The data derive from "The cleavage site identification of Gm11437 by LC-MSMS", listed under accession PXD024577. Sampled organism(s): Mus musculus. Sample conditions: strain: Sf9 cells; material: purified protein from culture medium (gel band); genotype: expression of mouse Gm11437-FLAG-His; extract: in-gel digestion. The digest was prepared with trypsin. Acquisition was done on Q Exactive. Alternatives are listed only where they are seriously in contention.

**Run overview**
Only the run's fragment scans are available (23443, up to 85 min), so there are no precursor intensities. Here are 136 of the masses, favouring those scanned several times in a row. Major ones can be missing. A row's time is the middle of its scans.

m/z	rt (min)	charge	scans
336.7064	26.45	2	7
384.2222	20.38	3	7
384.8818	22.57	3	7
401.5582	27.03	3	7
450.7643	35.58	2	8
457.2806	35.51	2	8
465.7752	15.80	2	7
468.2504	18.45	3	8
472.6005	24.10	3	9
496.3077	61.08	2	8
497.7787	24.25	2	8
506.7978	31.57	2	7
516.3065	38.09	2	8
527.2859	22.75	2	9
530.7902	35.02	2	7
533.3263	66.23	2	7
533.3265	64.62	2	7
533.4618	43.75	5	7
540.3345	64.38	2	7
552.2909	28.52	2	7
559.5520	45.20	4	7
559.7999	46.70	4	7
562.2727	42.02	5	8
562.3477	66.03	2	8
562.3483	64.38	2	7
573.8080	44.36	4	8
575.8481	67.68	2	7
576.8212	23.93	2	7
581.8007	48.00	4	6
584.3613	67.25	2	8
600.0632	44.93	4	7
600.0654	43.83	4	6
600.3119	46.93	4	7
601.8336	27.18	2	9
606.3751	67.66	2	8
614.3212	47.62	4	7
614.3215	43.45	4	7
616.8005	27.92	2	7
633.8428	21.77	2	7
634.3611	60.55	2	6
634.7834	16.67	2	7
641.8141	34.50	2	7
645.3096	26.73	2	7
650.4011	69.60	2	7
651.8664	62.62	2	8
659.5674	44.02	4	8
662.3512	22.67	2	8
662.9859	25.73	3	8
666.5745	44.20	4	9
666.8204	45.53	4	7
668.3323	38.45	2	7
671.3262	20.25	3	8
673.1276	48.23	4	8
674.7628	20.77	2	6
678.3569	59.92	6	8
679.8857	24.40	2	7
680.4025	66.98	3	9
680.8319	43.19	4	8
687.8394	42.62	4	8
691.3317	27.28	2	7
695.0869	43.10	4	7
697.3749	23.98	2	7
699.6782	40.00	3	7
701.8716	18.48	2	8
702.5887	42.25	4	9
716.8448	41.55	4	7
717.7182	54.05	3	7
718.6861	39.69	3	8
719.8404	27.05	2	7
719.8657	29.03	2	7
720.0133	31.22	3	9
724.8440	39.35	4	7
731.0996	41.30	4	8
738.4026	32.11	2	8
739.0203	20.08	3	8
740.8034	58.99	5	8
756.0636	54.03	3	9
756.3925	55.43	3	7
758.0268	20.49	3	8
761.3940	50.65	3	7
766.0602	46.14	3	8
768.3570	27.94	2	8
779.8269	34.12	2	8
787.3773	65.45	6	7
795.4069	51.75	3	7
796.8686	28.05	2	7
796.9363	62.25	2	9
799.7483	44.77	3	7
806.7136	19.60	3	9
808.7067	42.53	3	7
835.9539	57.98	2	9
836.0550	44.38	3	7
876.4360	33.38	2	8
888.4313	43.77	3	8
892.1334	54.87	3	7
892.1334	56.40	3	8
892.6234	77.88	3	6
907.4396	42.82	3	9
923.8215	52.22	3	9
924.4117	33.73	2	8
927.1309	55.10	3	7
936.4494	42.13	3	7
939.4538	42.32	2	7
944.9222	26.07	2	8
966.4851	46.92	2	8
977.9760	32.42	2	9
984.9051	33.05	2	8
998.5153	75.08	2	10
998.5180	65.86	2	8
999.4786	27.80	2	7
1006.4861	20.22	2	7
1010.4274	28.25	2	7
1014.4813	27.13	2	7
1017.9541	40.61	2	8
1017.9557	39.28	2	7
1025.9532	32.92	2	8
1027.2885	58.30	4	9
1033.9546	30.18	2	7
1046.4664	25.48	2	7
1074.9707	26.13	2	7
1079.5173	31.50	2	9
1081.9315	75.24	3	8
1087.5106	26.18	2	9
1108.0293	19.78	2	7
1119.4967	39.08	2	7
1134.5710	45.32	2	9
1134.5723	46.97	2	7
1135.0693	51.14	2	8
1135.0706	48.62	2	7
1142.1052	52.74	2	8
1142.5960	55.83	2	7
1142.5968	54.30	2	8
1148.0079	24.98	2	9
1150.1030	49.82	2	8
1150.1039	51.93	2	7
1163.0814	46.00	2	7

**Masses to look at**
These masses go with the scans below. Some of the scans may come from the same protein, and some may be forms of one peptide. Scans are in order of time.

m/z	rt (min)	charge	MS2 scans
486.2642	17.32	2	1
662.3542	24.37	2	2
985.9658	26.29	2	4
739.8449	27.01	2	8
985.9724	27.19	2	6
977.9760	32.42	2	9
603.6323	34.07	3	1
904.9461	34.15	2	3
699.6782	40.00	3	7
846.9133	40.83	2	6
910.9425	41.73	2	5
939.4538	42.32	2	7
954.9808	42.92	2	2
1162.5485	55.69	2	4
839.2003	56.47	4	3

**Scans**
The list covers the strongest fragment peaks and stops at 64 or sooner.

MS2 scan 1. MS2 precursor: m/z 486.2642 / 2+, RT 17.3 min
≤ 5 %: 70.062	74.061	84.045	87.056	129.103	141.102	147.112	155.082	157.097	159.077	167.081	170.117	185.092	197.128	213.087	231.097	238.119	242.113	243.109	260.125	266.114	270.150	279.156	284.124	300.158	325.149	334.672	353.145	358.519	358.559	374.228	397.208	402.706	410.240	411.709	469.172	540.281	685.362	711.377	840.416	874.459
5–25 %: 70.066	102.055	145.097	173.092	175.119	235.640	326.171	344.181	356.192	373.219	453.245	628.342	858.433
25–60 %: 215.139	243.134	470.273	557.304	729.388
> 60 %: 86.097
Candidate: LETASPPTR (prob. 99%)
What each peak is: 175.119: y1, 373.219: y3, 470.273: y4, 235.640: y4²⁺, 557.304: y5, 279.156: y5²⁺, 628.342: y6, 729.388: y7, 858.433: y8, 243.134: b2, 344.181: b3, 356.192: y3-NH3, 453.245: y4-NH3, 540.281: y5-NH3, 270.150: y5-H2O²⁺, 711.377: y7-H2O, 840.416: y8-H2O, 326.171: b3-H2O, 397.208: b4-H2O, 215.139: a2, 145.097: internal TA-CO, 155.082: internal TA-H2O, 157.097: internal SP-CO, 159.077: internal AS, 167.081: internal SP-H2O, 173.092: internal TA, 185.092: internal SP, 213.087: internal ET-H2O, 231.097: internal ET, 242.113: internal TAS-H2O, 260.125: internal TAS, 70.066: immonium P, 74.061: immonium T, 84.045: immonium E-H2O, 86.097: immonium L/I, 102.055: immonium E

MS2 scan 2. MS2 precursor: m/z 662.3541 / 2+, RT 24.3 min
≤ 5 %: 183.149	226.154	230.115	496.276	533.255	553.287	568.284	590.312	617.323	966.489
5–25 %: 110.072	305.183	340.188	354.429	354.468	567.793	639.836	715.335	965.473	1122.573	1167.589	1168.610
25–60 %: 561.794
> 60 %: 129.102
Candidate: no reliable match

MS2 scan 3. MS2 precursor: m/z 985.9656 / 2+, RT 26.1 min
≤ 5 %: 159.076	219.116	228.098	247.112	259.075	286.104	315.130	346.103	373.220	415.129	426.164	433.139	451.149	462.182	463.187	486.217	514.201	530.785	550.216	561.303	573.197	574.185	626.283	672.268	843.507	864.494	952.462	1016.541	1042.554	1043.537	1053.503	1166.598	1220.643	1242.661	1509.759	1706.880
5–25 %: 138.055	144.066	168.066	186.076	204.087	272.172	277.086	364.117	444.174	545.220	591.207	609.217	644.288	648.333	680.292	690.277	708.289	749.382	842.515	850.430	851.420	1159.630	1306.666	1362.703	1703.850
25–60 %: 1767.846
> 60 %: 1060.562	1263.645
Candidate: SASSEM[+15.9949]VPITTSSTTPR plus O-linked sugar of composition HexNAc1 (+203.079 Da), site not determined (prob. 90%)
What each peak is: 272.172: y2, 373.220: y3, 561.303: y5, 648.333: y6, 749.382: y7, 850.430: y8, 1060.562: y10, 530.785: y10²⁺, 1159.630: y11, 1306.666: y12, 159.076: b2, 462.182: b5, 609.217: b6, 708.289: b7, 1042.554: y10-H2O, 1043.537: y10-NH3, 228.098: b3-H2O, 315.130: b4-H2O, 444.174: b5-H2O, 545.220: b6-CH4SO, 591.207: b6-H2O, 644.288: b7-CH4SO, 690.277: b7-H2O, 680.292: a7, 138.055: ox HexNAc fragment, 144.066: ox HexNAc fragment, 168.066: ox HexNAc-2H2O, 186.076: ox HexNAc-H2O, 204.087: ox HexNAc, 1767.846: Y0, 219.116: internal M[+15.9949]V-CO, 247.112: internal M[+15.9949]V, 259.075: internal EM[+15.9949]-H2O, 277.086: internal EM[+15.9949], 364.117: internal SEM[+15.9949], 451.149: internal SSEM[+15.9949], 463.187: internal SEM[+15.9949]V

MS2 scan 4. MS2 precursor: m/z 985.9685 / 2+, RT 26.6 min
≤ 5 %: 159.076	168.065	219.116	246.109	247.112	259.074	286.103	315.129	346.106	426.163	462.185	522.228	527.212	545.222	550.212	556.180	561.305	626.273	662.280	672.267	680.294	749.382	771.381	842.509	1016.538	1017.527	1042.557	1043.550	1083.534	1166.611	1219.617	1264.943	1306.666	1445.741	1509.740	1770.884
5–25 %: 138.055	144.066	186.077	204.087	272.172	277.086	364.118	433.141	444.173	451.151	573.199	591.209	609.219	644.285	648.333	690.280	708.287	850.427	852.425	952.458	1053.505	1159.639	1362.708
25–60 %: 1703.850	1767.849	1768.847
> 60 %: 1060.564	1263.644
Candidate: SASSEM[+15.9949]VPITTSSTTPR plus O-linked sugar of composition HexNAc1 (+203.079 Da), site not determined (prob. 90%)
What each peak is: 272.172: y2, 561.305: y5, 648.333: y6, 749.382: y7, 850.427: y8, 1060.564: y10, 1159.639: y11, 1306.666: y12, 159.076: b2, 246.109: b3, 462.185: b5, 609.219: b6, 708.287: b7, 1042.557: y10-H2O, 315.129: b4-H2O, 444.173: b5-H2O, 545.222: b6-CH4SO, 591.209: b6-H2O, 644.285: b7-CH4SO, 690.280: b7-H2O, 680.294: a7, 138.055: ox HexNAc fragment, 144.066: ox HexNAc fragment, 168.065: ox HexNAc-2H2O, 186.077: ox HexNAc-H2O, 204.087: ox HexNAc, 1767.849: Y0, 219.116: internal M[+15.9949]V-CO, 247.112: internal M[+15.9949]V, 259.074: internal EM[+15.9949]-H2O, 277.086: internal EM[+15.9949], 346.106: internal SEM[+15.9949]-H2O, 364.118: internal SEM[+15.9949], 451.151: internal SSEM[+15.9949], 1768.847: Y0+i

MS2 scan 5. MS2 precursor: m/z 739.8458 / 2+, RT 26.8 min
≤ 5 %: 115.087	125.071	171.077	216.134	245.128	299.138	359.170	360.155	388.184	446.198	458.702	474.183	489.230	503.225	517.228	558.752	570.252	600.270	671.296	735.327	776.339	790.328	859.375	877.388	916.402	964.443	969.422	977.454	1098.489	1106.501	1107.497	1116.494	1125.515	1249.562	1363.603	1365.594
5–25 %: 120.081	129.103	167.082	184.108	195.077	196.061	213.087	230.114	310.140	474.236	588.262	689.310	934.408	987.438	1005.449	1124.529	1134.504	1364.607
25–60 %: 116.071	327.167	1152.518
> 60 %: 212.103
Candidate: SKGDEATSTGAFPNP (prob. 99%)
What each peak is: 116.071: y1, 230.114: y2, 327.167: y3, 474.236: y4, 216.134: b2, 388.184: b4, 517.228: b5, 588.262: b6, 689.310: b7, 776.339: b8, 877.388: b9, 934.408: b10, 1005.449: b11, 503.225: b11²⁺, 1152.518: b12, 1249.562: b13, 1363.603: b14, 212.103: y2-H2O, 213.087: y2-NH3, 310.140: y3-NH3, 570.252: b6-H2O, 671.296: b7-H2O, 859.375: b9-H2O, 916.402: b10-H2O, 458.702: b10-H2O²⁺, 987.438: b11-H2O, 1134.504: b12-H2O, 489.230: a5, 977.454: a11, 1124.529: a12, 245.128: internal FP, 359.170: internal FPN, 120.081: immonium F, 1364.607: b14+i

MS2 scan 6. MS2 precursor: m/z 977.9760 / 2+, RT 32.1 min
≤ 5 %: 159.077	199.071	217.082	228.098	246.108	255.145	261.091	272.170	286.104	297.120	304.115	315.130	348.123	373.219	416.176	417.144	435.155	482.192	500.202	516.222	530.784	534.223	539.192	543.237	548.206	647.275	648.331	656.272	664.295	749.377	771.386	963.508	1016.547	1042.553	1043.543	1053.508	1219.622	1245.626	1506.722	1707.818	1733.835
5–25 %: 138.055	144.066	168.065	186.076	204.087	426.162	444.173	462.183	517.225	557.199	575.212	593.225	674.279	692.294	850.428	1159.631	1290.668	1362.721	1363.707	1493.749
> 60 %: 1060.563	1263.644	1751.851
Candidate: SASSEMVPITTSSTTPR + O-linked sugar of composition HexNAc1 (+203.079 Da) (site open) (prob. 90%)
What each peak is: 272.170: y2, 373.219: y3, 648.331: y6, 749.377: y7, 850.428: y8, 963.508: y9, 1060.563: y10, 530.784: y10²⁺, 1159.631: y11, 1290.668: y12, 159.077: b2, 246.108: b3, 462.183: b5, 593.225: b6, 692.294: b7, 255.145: y2-NH3, 1042.553: y10-H2O, 1043.543: y10-NH3, 228.098: b3-H2O, 315.130: b4-H2O, 444.173: b5-H2O, 575.212: b6-H2O, 674.279: b7-H2O, 664.295: a7, 138.055: ox HexNAc fragment, 144.066: ox HexNAc fragment, 168.065: ox HexNAc-2H2O, 186.076: ox HexNAc-H2O, 204.087: ox HexNAc, 1751.851: Y0, 199.071: internal SE-H2O, 217.082: internal SE, 261.091: internal EM, 286.104: internal SSE-H2O, 304.115: internal SSE, 348.123: internal SEM, 435.155: internal SSEM

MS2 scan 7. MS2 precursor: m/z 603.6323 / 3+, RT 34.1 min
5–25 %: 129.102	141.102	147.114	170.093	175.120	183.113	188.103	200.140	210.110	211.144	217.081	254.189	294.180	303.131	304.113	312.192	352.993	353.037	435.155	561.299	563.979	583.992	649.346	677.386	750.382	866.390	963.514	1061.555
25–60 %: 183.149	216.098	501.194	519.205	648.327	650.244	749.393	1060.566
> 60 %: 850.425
Candidate: [+57.0215]-SASSEMVPITTSSTTPR (prob. 75%) or other (prob. 25%)
What each peak is: 175.120: y1, 561.299: y5, 648.327: y6, 850.425: y8, 963.514: y9, 1060.566: y10, 216.098: b2, 303.131: b3, 519.205: b5, 650.244: b6, 501.194: b5-H2O, 188.103: a2, 183.149: internal PI-CO, 211.144: internal PI, 217.081: internal SE, 294.180: internal PIT-H2O, 304.113: internal SSE, 312.192: internal PIT, 435.155: internal SSEM

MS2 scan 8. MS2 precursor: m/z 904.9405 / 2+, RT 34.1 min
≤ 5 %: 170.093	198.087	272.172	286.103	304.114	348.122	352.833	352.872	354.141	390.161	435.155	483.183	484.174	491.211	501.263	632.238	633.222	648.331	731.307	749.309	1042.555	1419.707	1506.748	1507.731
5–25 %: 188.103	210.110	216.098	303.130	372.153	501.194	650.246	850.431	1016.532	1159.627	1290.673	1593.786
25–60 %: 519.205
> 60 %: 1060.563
Candidate: [+57.0215]-SASSEMVPITTSSTTPR (prob. 65%) or other (prob. 35%)
What each peak is: 272.172: y2, 648.331: y6, 850.431: y8, 1060.563: y10, 1159.627: y11, 1290.673: y12, 1419.707: y13, 1506.748: y14, 1593.786: y15, 216.098: b2, 303.130: b3, 390.161: b4, 519.205: b5, 650.246: b6, 749.309: b7, 1042.555: y10-H2O, 198.087: b2-H2O, 372.153: b4-H2O, 501.194: b5-H2O, 632.238: b6-H2O, 731.307: b7-H2O, 188.103: a2, 491.211: a5, 286.103: internal SSE-H2O, 304.114: internal SSE, 348.122: internal SEM, 435.155: internal SSEM

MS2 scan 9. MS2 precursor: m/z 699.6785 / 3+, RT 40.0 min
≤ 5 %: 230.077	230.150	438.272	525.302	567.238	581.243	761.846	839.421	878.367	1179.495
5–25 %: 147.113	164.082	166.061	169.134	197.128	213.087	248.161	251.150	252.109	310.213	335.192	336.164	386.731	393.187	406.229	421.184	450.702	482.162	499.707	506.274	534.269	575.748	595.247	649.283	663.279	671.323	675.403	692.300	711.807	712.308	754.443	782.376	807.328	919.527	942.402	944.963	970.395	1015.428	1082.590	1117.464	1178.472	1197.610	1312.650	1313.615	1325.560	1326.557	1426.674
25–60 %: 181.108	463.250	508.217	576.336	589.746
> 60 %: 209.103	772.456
Candidate: not identified

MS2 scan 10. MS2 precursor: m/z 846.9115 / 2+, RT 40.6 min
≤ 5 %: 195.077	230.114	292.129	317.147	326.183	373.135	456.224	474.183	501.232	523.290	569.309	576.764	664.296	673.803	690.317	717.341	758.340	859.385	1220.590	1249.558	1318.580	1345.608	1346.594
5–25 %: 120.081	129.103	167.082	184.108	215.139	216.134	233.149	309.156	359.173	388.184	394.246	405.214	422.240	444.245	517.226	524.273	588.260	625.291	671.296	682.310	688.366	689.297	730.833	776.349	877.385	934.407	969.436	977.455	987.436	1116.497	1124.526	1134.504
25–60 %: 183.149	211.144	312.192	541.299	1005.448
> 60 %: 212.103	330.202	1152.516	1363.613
Relative to scan 5, the neutral mass is about 214.13 Da heavier. Recurring here: that scan's b6, b8, b9, b10, b11, b12, b13 and b14. Moved by the same mass: that scan's y1 to 330.202 (y3 here), y2 to 444.245 (y4 here), y3 to 541.299 (y5 here), y4 to 688.366 (y6 here).
Candidate: SKGDEATSTGAFPNPLT (prob. 99%)
What each peak is: 233.149: y2, 330.202: y3, 444.245: y4, 541.299: y5, 688.366: y6, 216.134: b2, 388.184: b4, 517.226: b5, 588.260: b6, 776.349: b8, 877.385: b9, 934.407: b10, 1005.448: b11, 1152.516: b12, 576.764: b12²⁺, 1249.558: b13, 625.291: b13²⁺, 1363.613: b14, 682.310: b14²⁺, 730.833: b15²⁺, 215.139: y2-H2O, 312.192: y3-H2O, 523.290: y5-H2O, 524.273: y5-NH3, 671.296: b7-H2O, 758.340: b8-H2O, 859.385: b9-H2O, 987.436: b11-H2O, 1134.504: b12-H2O, 1345.608: b14-H2O, 1346.594: b14-NH3, 673.803: b14-NH3²⁺, 977.455: a11, 1124.526: a12, 183.149: internal PL-CO, 184.108: internal PN-CO, 211.144: internal PL, 212.103: internal PN, 230.114: internal TGA, 309.156: internal PNP, 317.147: internal STGA, 359.173: internal FPN, 373.135: internal GDEA, 422.240: internal PNPL, 456.224: internal FPNP, 120.081: immonium F

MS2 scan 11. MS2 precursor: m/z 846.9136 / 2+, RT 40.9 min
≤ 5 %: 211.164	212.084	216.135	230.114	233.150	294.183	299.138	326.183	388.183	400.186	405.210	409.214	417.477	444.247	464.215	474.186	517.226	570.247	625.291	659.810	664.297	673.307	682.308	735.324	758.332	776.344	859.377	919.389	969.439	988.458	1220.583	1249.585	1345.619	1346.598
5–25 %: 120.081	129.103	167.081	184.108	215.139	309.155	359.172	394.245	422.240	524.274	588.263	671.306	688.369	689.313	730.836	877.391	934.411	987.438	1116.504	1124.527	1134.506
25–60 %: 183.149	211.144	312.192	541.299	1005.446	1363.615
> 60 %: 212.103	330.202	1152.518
The same precursor as scan 10 and at about the same time. Recurring here: that scan's b14, b14²⁺, b15²⁺, y2, y3, y4, y5 and y6.
Candidate: SKGDEATSTGAFPNPLT (prob. 99%)
What each peak is: 233.150: y2, 330.202: y3, 444.247: y4, 541.299: y5, 688.369: y6, 216.135: b2, 388.183: b4, 517.226: b5, 588.263: b6, 689.313: b7, 776.344: b8, 877.391: b9, 934.411: b10, 1005.446: b11, 1152.518: b12, 625.291: b13²⁺, 1363.615: b14, 682.308: b14²⁺, 730.836: b15²⁺, 215.139: y2-H2O, 312.192: y3-H2O, 524.274: y5-NH3, 570.247: b6-H2O, 671.306: b7-H2O, 758.332: b8-H2O, 859.377: b9-H2O, 987.438: b11-H2O, 1134.506: b12-H2O, 1346.598: b14-NH3, 673.307: b14-H2O²⁺, 1124.527: a12, 183.149: internal PL-CO, 184.108: internal PN-CO, 211.144: internal PL, 212.103: internal PN, 230.114: internal TGA, 309.155: internal PNP, 359.172: internal FPN, 422.240: internal PNPL, 120.081: immonium F

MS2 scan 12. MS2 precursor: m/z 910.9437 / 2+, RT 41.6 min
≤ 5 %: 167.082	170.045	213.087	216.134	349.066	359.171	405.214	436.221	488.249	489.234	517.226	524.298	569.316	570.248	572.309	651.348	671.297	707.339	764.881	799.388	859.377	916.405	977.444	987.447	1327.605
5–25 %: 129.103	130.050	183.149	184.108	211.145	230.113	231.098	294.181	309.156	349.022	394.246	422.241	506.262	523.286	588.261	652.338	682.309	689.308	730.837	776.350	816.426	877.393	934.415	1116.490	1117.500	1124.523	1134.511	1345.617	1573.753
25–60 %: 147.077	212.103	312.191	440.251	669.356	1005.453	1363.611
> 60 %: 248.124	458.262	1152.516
Compared with scan 11, this peptide measures about 128.06 Da heavier. Recurring here: scan 11's b8, b9, b10, b11, b12, b14, b14²⁺ and b15²⁺. Moved by the same mass: that scan's y3 to 458.262 (y4 here), y4 to 572.309 (y5 here), y5 to 669.356 (y6 here), y6 to 816.426 (y7 here).
Candidate: SKGDEATSTGAFPNPLTQ (prob. 99%)
What each peak is: 147.077: y1, 248.124: y2, 458.262: y4, 572.309: y5, 669.356: y6, 816.426: y7, 216.134: b2, 517.226: b5, 588.261: b6, 689.308: b7, 776.350: b8, 877.393: b9, 934.415: b10, 1005.453: b11, 1152.516: b12, 1363.611: b14, 682.309: b14²⁺, 730.837: b15²⁺, 1573.753: b16, 130.050: y1-NH3, 230.113: y2-H2O, 231.098: y2-NH3, 440.251: y4-H2O, 651.348: y6-H2O, 652.338: y6-NH3, 570.248: b6-H2O, 671.297: b7-H2O, 859.377: b9-H2O, 916.405: b10-H2O, 987.447: b11-H2O, 1134.511: b12-H2O, 1345.617: b14-H2O, 489.234: a5, 1124.523: a12, 183.149: internal PL-CO, 184.108: internal PN-CO, 211.145: internal PL, 212.103: internal PN, 294.181: internal PLT-H2O, 309.156: internal PNP, 312.191: internal PLT, 359.171: internal FPN, 422.241: internal PNPL, 523.286: internal PNPLT

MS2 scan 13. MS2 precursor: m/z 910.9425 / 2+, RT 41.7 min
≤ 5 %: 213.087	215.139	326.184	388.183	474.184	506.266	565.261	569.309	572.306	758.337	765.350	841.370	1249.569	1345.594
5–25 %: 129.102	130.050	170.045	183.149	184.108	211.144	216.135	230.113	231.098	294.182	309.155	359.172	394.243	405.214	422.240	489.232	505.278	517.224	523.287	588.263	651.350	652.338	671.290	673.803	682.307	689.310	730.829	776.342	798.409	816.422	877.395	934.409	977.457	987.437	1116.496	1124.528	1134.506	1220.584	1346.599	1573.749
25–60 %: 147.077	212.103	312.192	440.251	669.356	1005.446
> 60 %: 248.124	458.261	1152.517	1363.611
The same precursor as scan 12 and at about the same time. Shared peaks include scan 12's b15²⁺, b16, y1, y2, y4, y5, y6 and y7.
Candidate: SKGDEATSTGAFPNPLTQ (prob. 99%)
What each peak is: 147.077: y1, 248.124: y2, 458.261: y4, 572.306: y5, 669.356: y6, 816.422: y7, 216.135: b2, 388.183: b4, 517.224: b5, 588.263: b6, 689.310: b7, 776.342: b8, 877.395: b9, 934.409: b10, 1005.446: b11, 1152.517: b12, 1249.569: b13, 1363.611: b14, 682.307: b14²⁺, 730.829: b15²⁺, 1573.749: b16, 130.050: y1-NH3, 230.113: y2-H2O, 231.098: y2-NH3, 440.251: y4-H2O, 651.350: y6-H2O, 798.409: y7-H2O, 758.337: b8-H2O, 987.437: b11-H2O, 1134.506: b12-H2O, 1345.594: b14-H2O, 673.803: b14-NH3²⁺, 489.232: a5, 977.457: a11, 1124.528: a12, 183.149: internal PL-CO, 184.108: internal PN-CO, 211.144: internal PL, 212.103: internal PN, 215.139: internal LT, 294.182: internal PLT-H2O, 309.155: internal PNP, 312.192: internal PLT, 359.172: internal FPN, 422.240: internal PNPL, 523.287: internal PNPLT

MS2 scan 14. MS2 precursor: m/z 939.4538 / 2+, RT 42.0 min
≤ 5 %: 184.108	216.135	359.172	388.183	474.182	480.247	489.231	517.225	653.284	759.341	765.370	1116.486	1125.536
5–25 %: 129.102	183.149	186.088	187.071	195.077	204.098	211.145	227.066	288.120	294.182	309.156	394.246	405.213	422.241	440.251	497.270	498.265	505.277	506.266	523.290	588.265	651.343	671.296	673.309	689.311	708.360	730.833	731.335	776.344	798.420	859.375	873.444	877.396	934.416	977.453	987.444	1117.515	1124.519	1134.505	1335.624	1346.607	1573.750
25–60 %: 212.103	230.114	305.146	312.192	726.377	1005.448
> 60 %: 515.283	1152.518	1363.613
Relative to scan 12, this peptide measures about 57.02 Da heavier. Recurring here: that scan's b8, b9, b10, b11, b12, b14, b15²⁺ and b16. Moved by the same mass: that scan's y1 to 204.098 (y2 here), y2 to 305.146 (y3 here), y4 to 515.283 (y5 here), y6 to 726.377 (y7 here), y7 to 873.444 (y8 here).
Candidate: SKGDEATSTGAFPNPLTQG (prob. 99%)
What each peak is: 204.098: y2, 305.146: y3, 515.283: y5, 726.377: y7, 873.444: y8, 216.135: b2, 388.183: b4, 517.225: b5, 588.265: b6, 689.311: b7, 776.344: b8, 877.396: b9, 934.416: b10, 1005.448: b11, 1152.518: b12, 1363.613: b14, 730.833: b15²⁺, 1573.750: b16, 186.088: y2-H2O, 187.071: y2-NH3, 288.120: y3-NH3, 497.270: y5-H2O, 671.296: b7-H2O, 859.375: b9-H2O, 987.444: b11-H2O, 1134.505: b12-H2O, 673.309: b14-H2O²⁺, 489.231: a5, 977.453: a11, 1124.519: a12, 1335.624: a14, 183.149: internal PL-CO, 184.108: internal PN-CO, 211.145: internal PL, 212.103: internal PN, 230.114: internal TQ, 294.182: internal PLT-H2O, 309.156: internal PNP, 312.192: internal PLT, 359.172: internal FPN, 422.241: internal PNPL, 440.251: internal PLTQ, 523.290: internal PNPLT, 651.343: internal PNPLTQ, 731.335: b15²⁺+i

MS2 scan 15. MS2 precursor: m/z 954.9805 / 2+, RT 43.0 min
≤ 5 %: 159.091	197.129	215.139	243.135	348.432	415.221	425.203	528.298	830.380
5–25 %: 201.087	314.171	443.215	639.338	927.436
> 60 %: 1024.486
Candidate: ELAEITLDPPPNC[+57.0215]SAGPK (prob. 90%)
What each peak is: 830.380: y8, 927.436: y9, 1024.486: y10, 243.135: b2, 314.171: b3, 443.215: b4, 425.203: b4-H2O, 639.338: b6-H2O, 215.139: a2, 415.221: a4, 201.087: internal AE

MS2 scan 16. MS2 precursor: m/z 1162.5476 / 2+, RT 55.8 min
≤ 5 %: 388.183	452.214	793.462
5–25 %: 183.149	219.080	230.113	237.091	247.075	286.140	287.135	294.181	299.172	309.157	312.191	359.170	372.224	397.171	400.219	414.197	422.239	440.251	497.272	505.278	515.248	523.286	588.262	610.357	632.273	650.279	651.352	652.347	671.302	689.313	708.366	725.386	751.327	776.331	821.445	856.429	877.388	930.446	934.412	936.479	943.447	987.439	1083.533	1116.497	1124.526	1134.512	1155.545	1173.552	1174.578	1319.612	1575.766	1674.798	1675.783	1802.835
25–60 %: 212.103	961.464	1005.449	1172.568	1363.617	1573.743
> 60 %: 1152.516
Relative to scan 14, this peptide measures about 446.19 Da heavier. Recurring here: scan 14's b7, b8, b9, b10, b11, b12, b14 and b16. Shifted by that mass: that scan's y2 to 650.279 (y6 here), y3 to 751.327 (y7 here), y5 to 961.464 (y9 here), y7 to 1172.568 (y11 here), y8 to 1319.612 (y12 here).
Candidate: SKGDEATSTGAFPNPLTQGIDMS (prob. 99%)
What each peak is: 237.091: y2, 650.279: y6, 751.327: y7, 961.464: y9, 1172.568: y11, 1319.612: y12, 388.183: b4, 588.262: b6, 689.313: b7, 776.331: b8, 877.388: b9, 934.412: b10, 1005.449: b11, 1152.516: b12, 1363.617: b14, 1573.743: b16, 1674.798: b17, 1802.835: b18, 930.446: b19²⁺, 219.080: y2-H2O, 632.273: y6-H2O, 943.447: y9-H2O, 1155.545: y11-NH3, 671.302: b7-H2O, 987.439: b11-H2O, 1134.512: b12-H2O, 1124.526: a12, 212.103: internal PN, 230.113: internal TQ, 247.075: internal DM, 286.140: internal GID, 287.135: internal TQG, 294.181: internal PLT-H2O, 299.172: internal QGI, 309.157: internal PNP, 312.191: internal PLT, 359.170: internal FPN, 400.219: internal LTQG, 414.197: internal QGID, 422.239: internal PNPL, 440.251: internal PLTQ, 497.272: internal PLTQG, 523.286: internal PNPLT, 610.357: internal PLTQGI

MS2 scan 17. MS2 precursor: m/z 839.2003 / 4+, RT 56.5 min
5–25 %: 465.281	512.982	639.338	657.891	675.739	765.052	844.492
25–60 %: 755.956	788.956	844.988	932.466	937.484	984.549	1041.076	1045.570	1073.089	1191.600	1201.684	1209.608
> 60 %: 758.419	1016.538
Candidate: unassigned

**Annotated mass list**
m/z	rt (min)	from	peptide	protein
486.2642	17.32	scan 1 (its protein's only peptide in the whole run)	LETASPPTR	Dag1 (rests on one peptide)
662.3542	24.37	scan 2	unknown	-
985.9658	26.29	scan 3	SASSEM[+15.9949]VPITTSSTTPR plus O-linked sugar of composition HexNAc1 (+203.079 Da), site not determined	Gm11437
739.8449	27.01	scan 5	SKGDEATSTGAFPNP	Gm11437
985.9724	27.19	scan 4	SASSEM[+15.9949]VPITTSSTTPR with O-linked sugar of composition HexNAc1 (+203.079 Da) (unlocalised)	Gm11437
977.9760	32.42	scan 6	SASSEMVPITTSSTTPR + O-linked sugar of composition HexNAc1 (+203.079 Da) (site open)	Gm11437
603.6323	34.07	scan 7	[+57.0215]-SASSEMVPITTSSTTPR (uncertain)	Gm11437, if the peptide is right
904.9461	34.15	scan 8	[+57.0215]-SASSEMVPITTSSTTPR (uncertain)	Gm11437, if the peptide is right
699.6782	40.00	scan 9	unknown	-
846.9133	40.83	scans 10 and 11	SKGDEATSTGAFPNPLT	Gm11437
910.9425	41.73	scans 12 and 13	SKGDEATSTGAFPNPLTQ	Gm11437
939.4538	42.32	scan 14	SKGDEATSTGAFPNPLTQG	Gm11437
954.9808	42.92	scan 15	ELAEITLDPPPNC[+57.0215]SAGPK	Ube2e2 (or a close relative)
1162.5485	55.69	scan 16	SKGDEATSTGAFPNPLTQGIDMS	Gm11437
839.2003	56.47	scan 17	unknown	-

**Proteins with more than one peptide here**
- Scans 3, 4, 5, 6, 10, 11, 12, 13, 14 and 16: 6 peptides of Uncharacterized protein C17orf78 homolog (Gm11437, Q5QR91). These scans cover residues 149-188 of its 290 residues. Scans 7 and 8 may belong here too.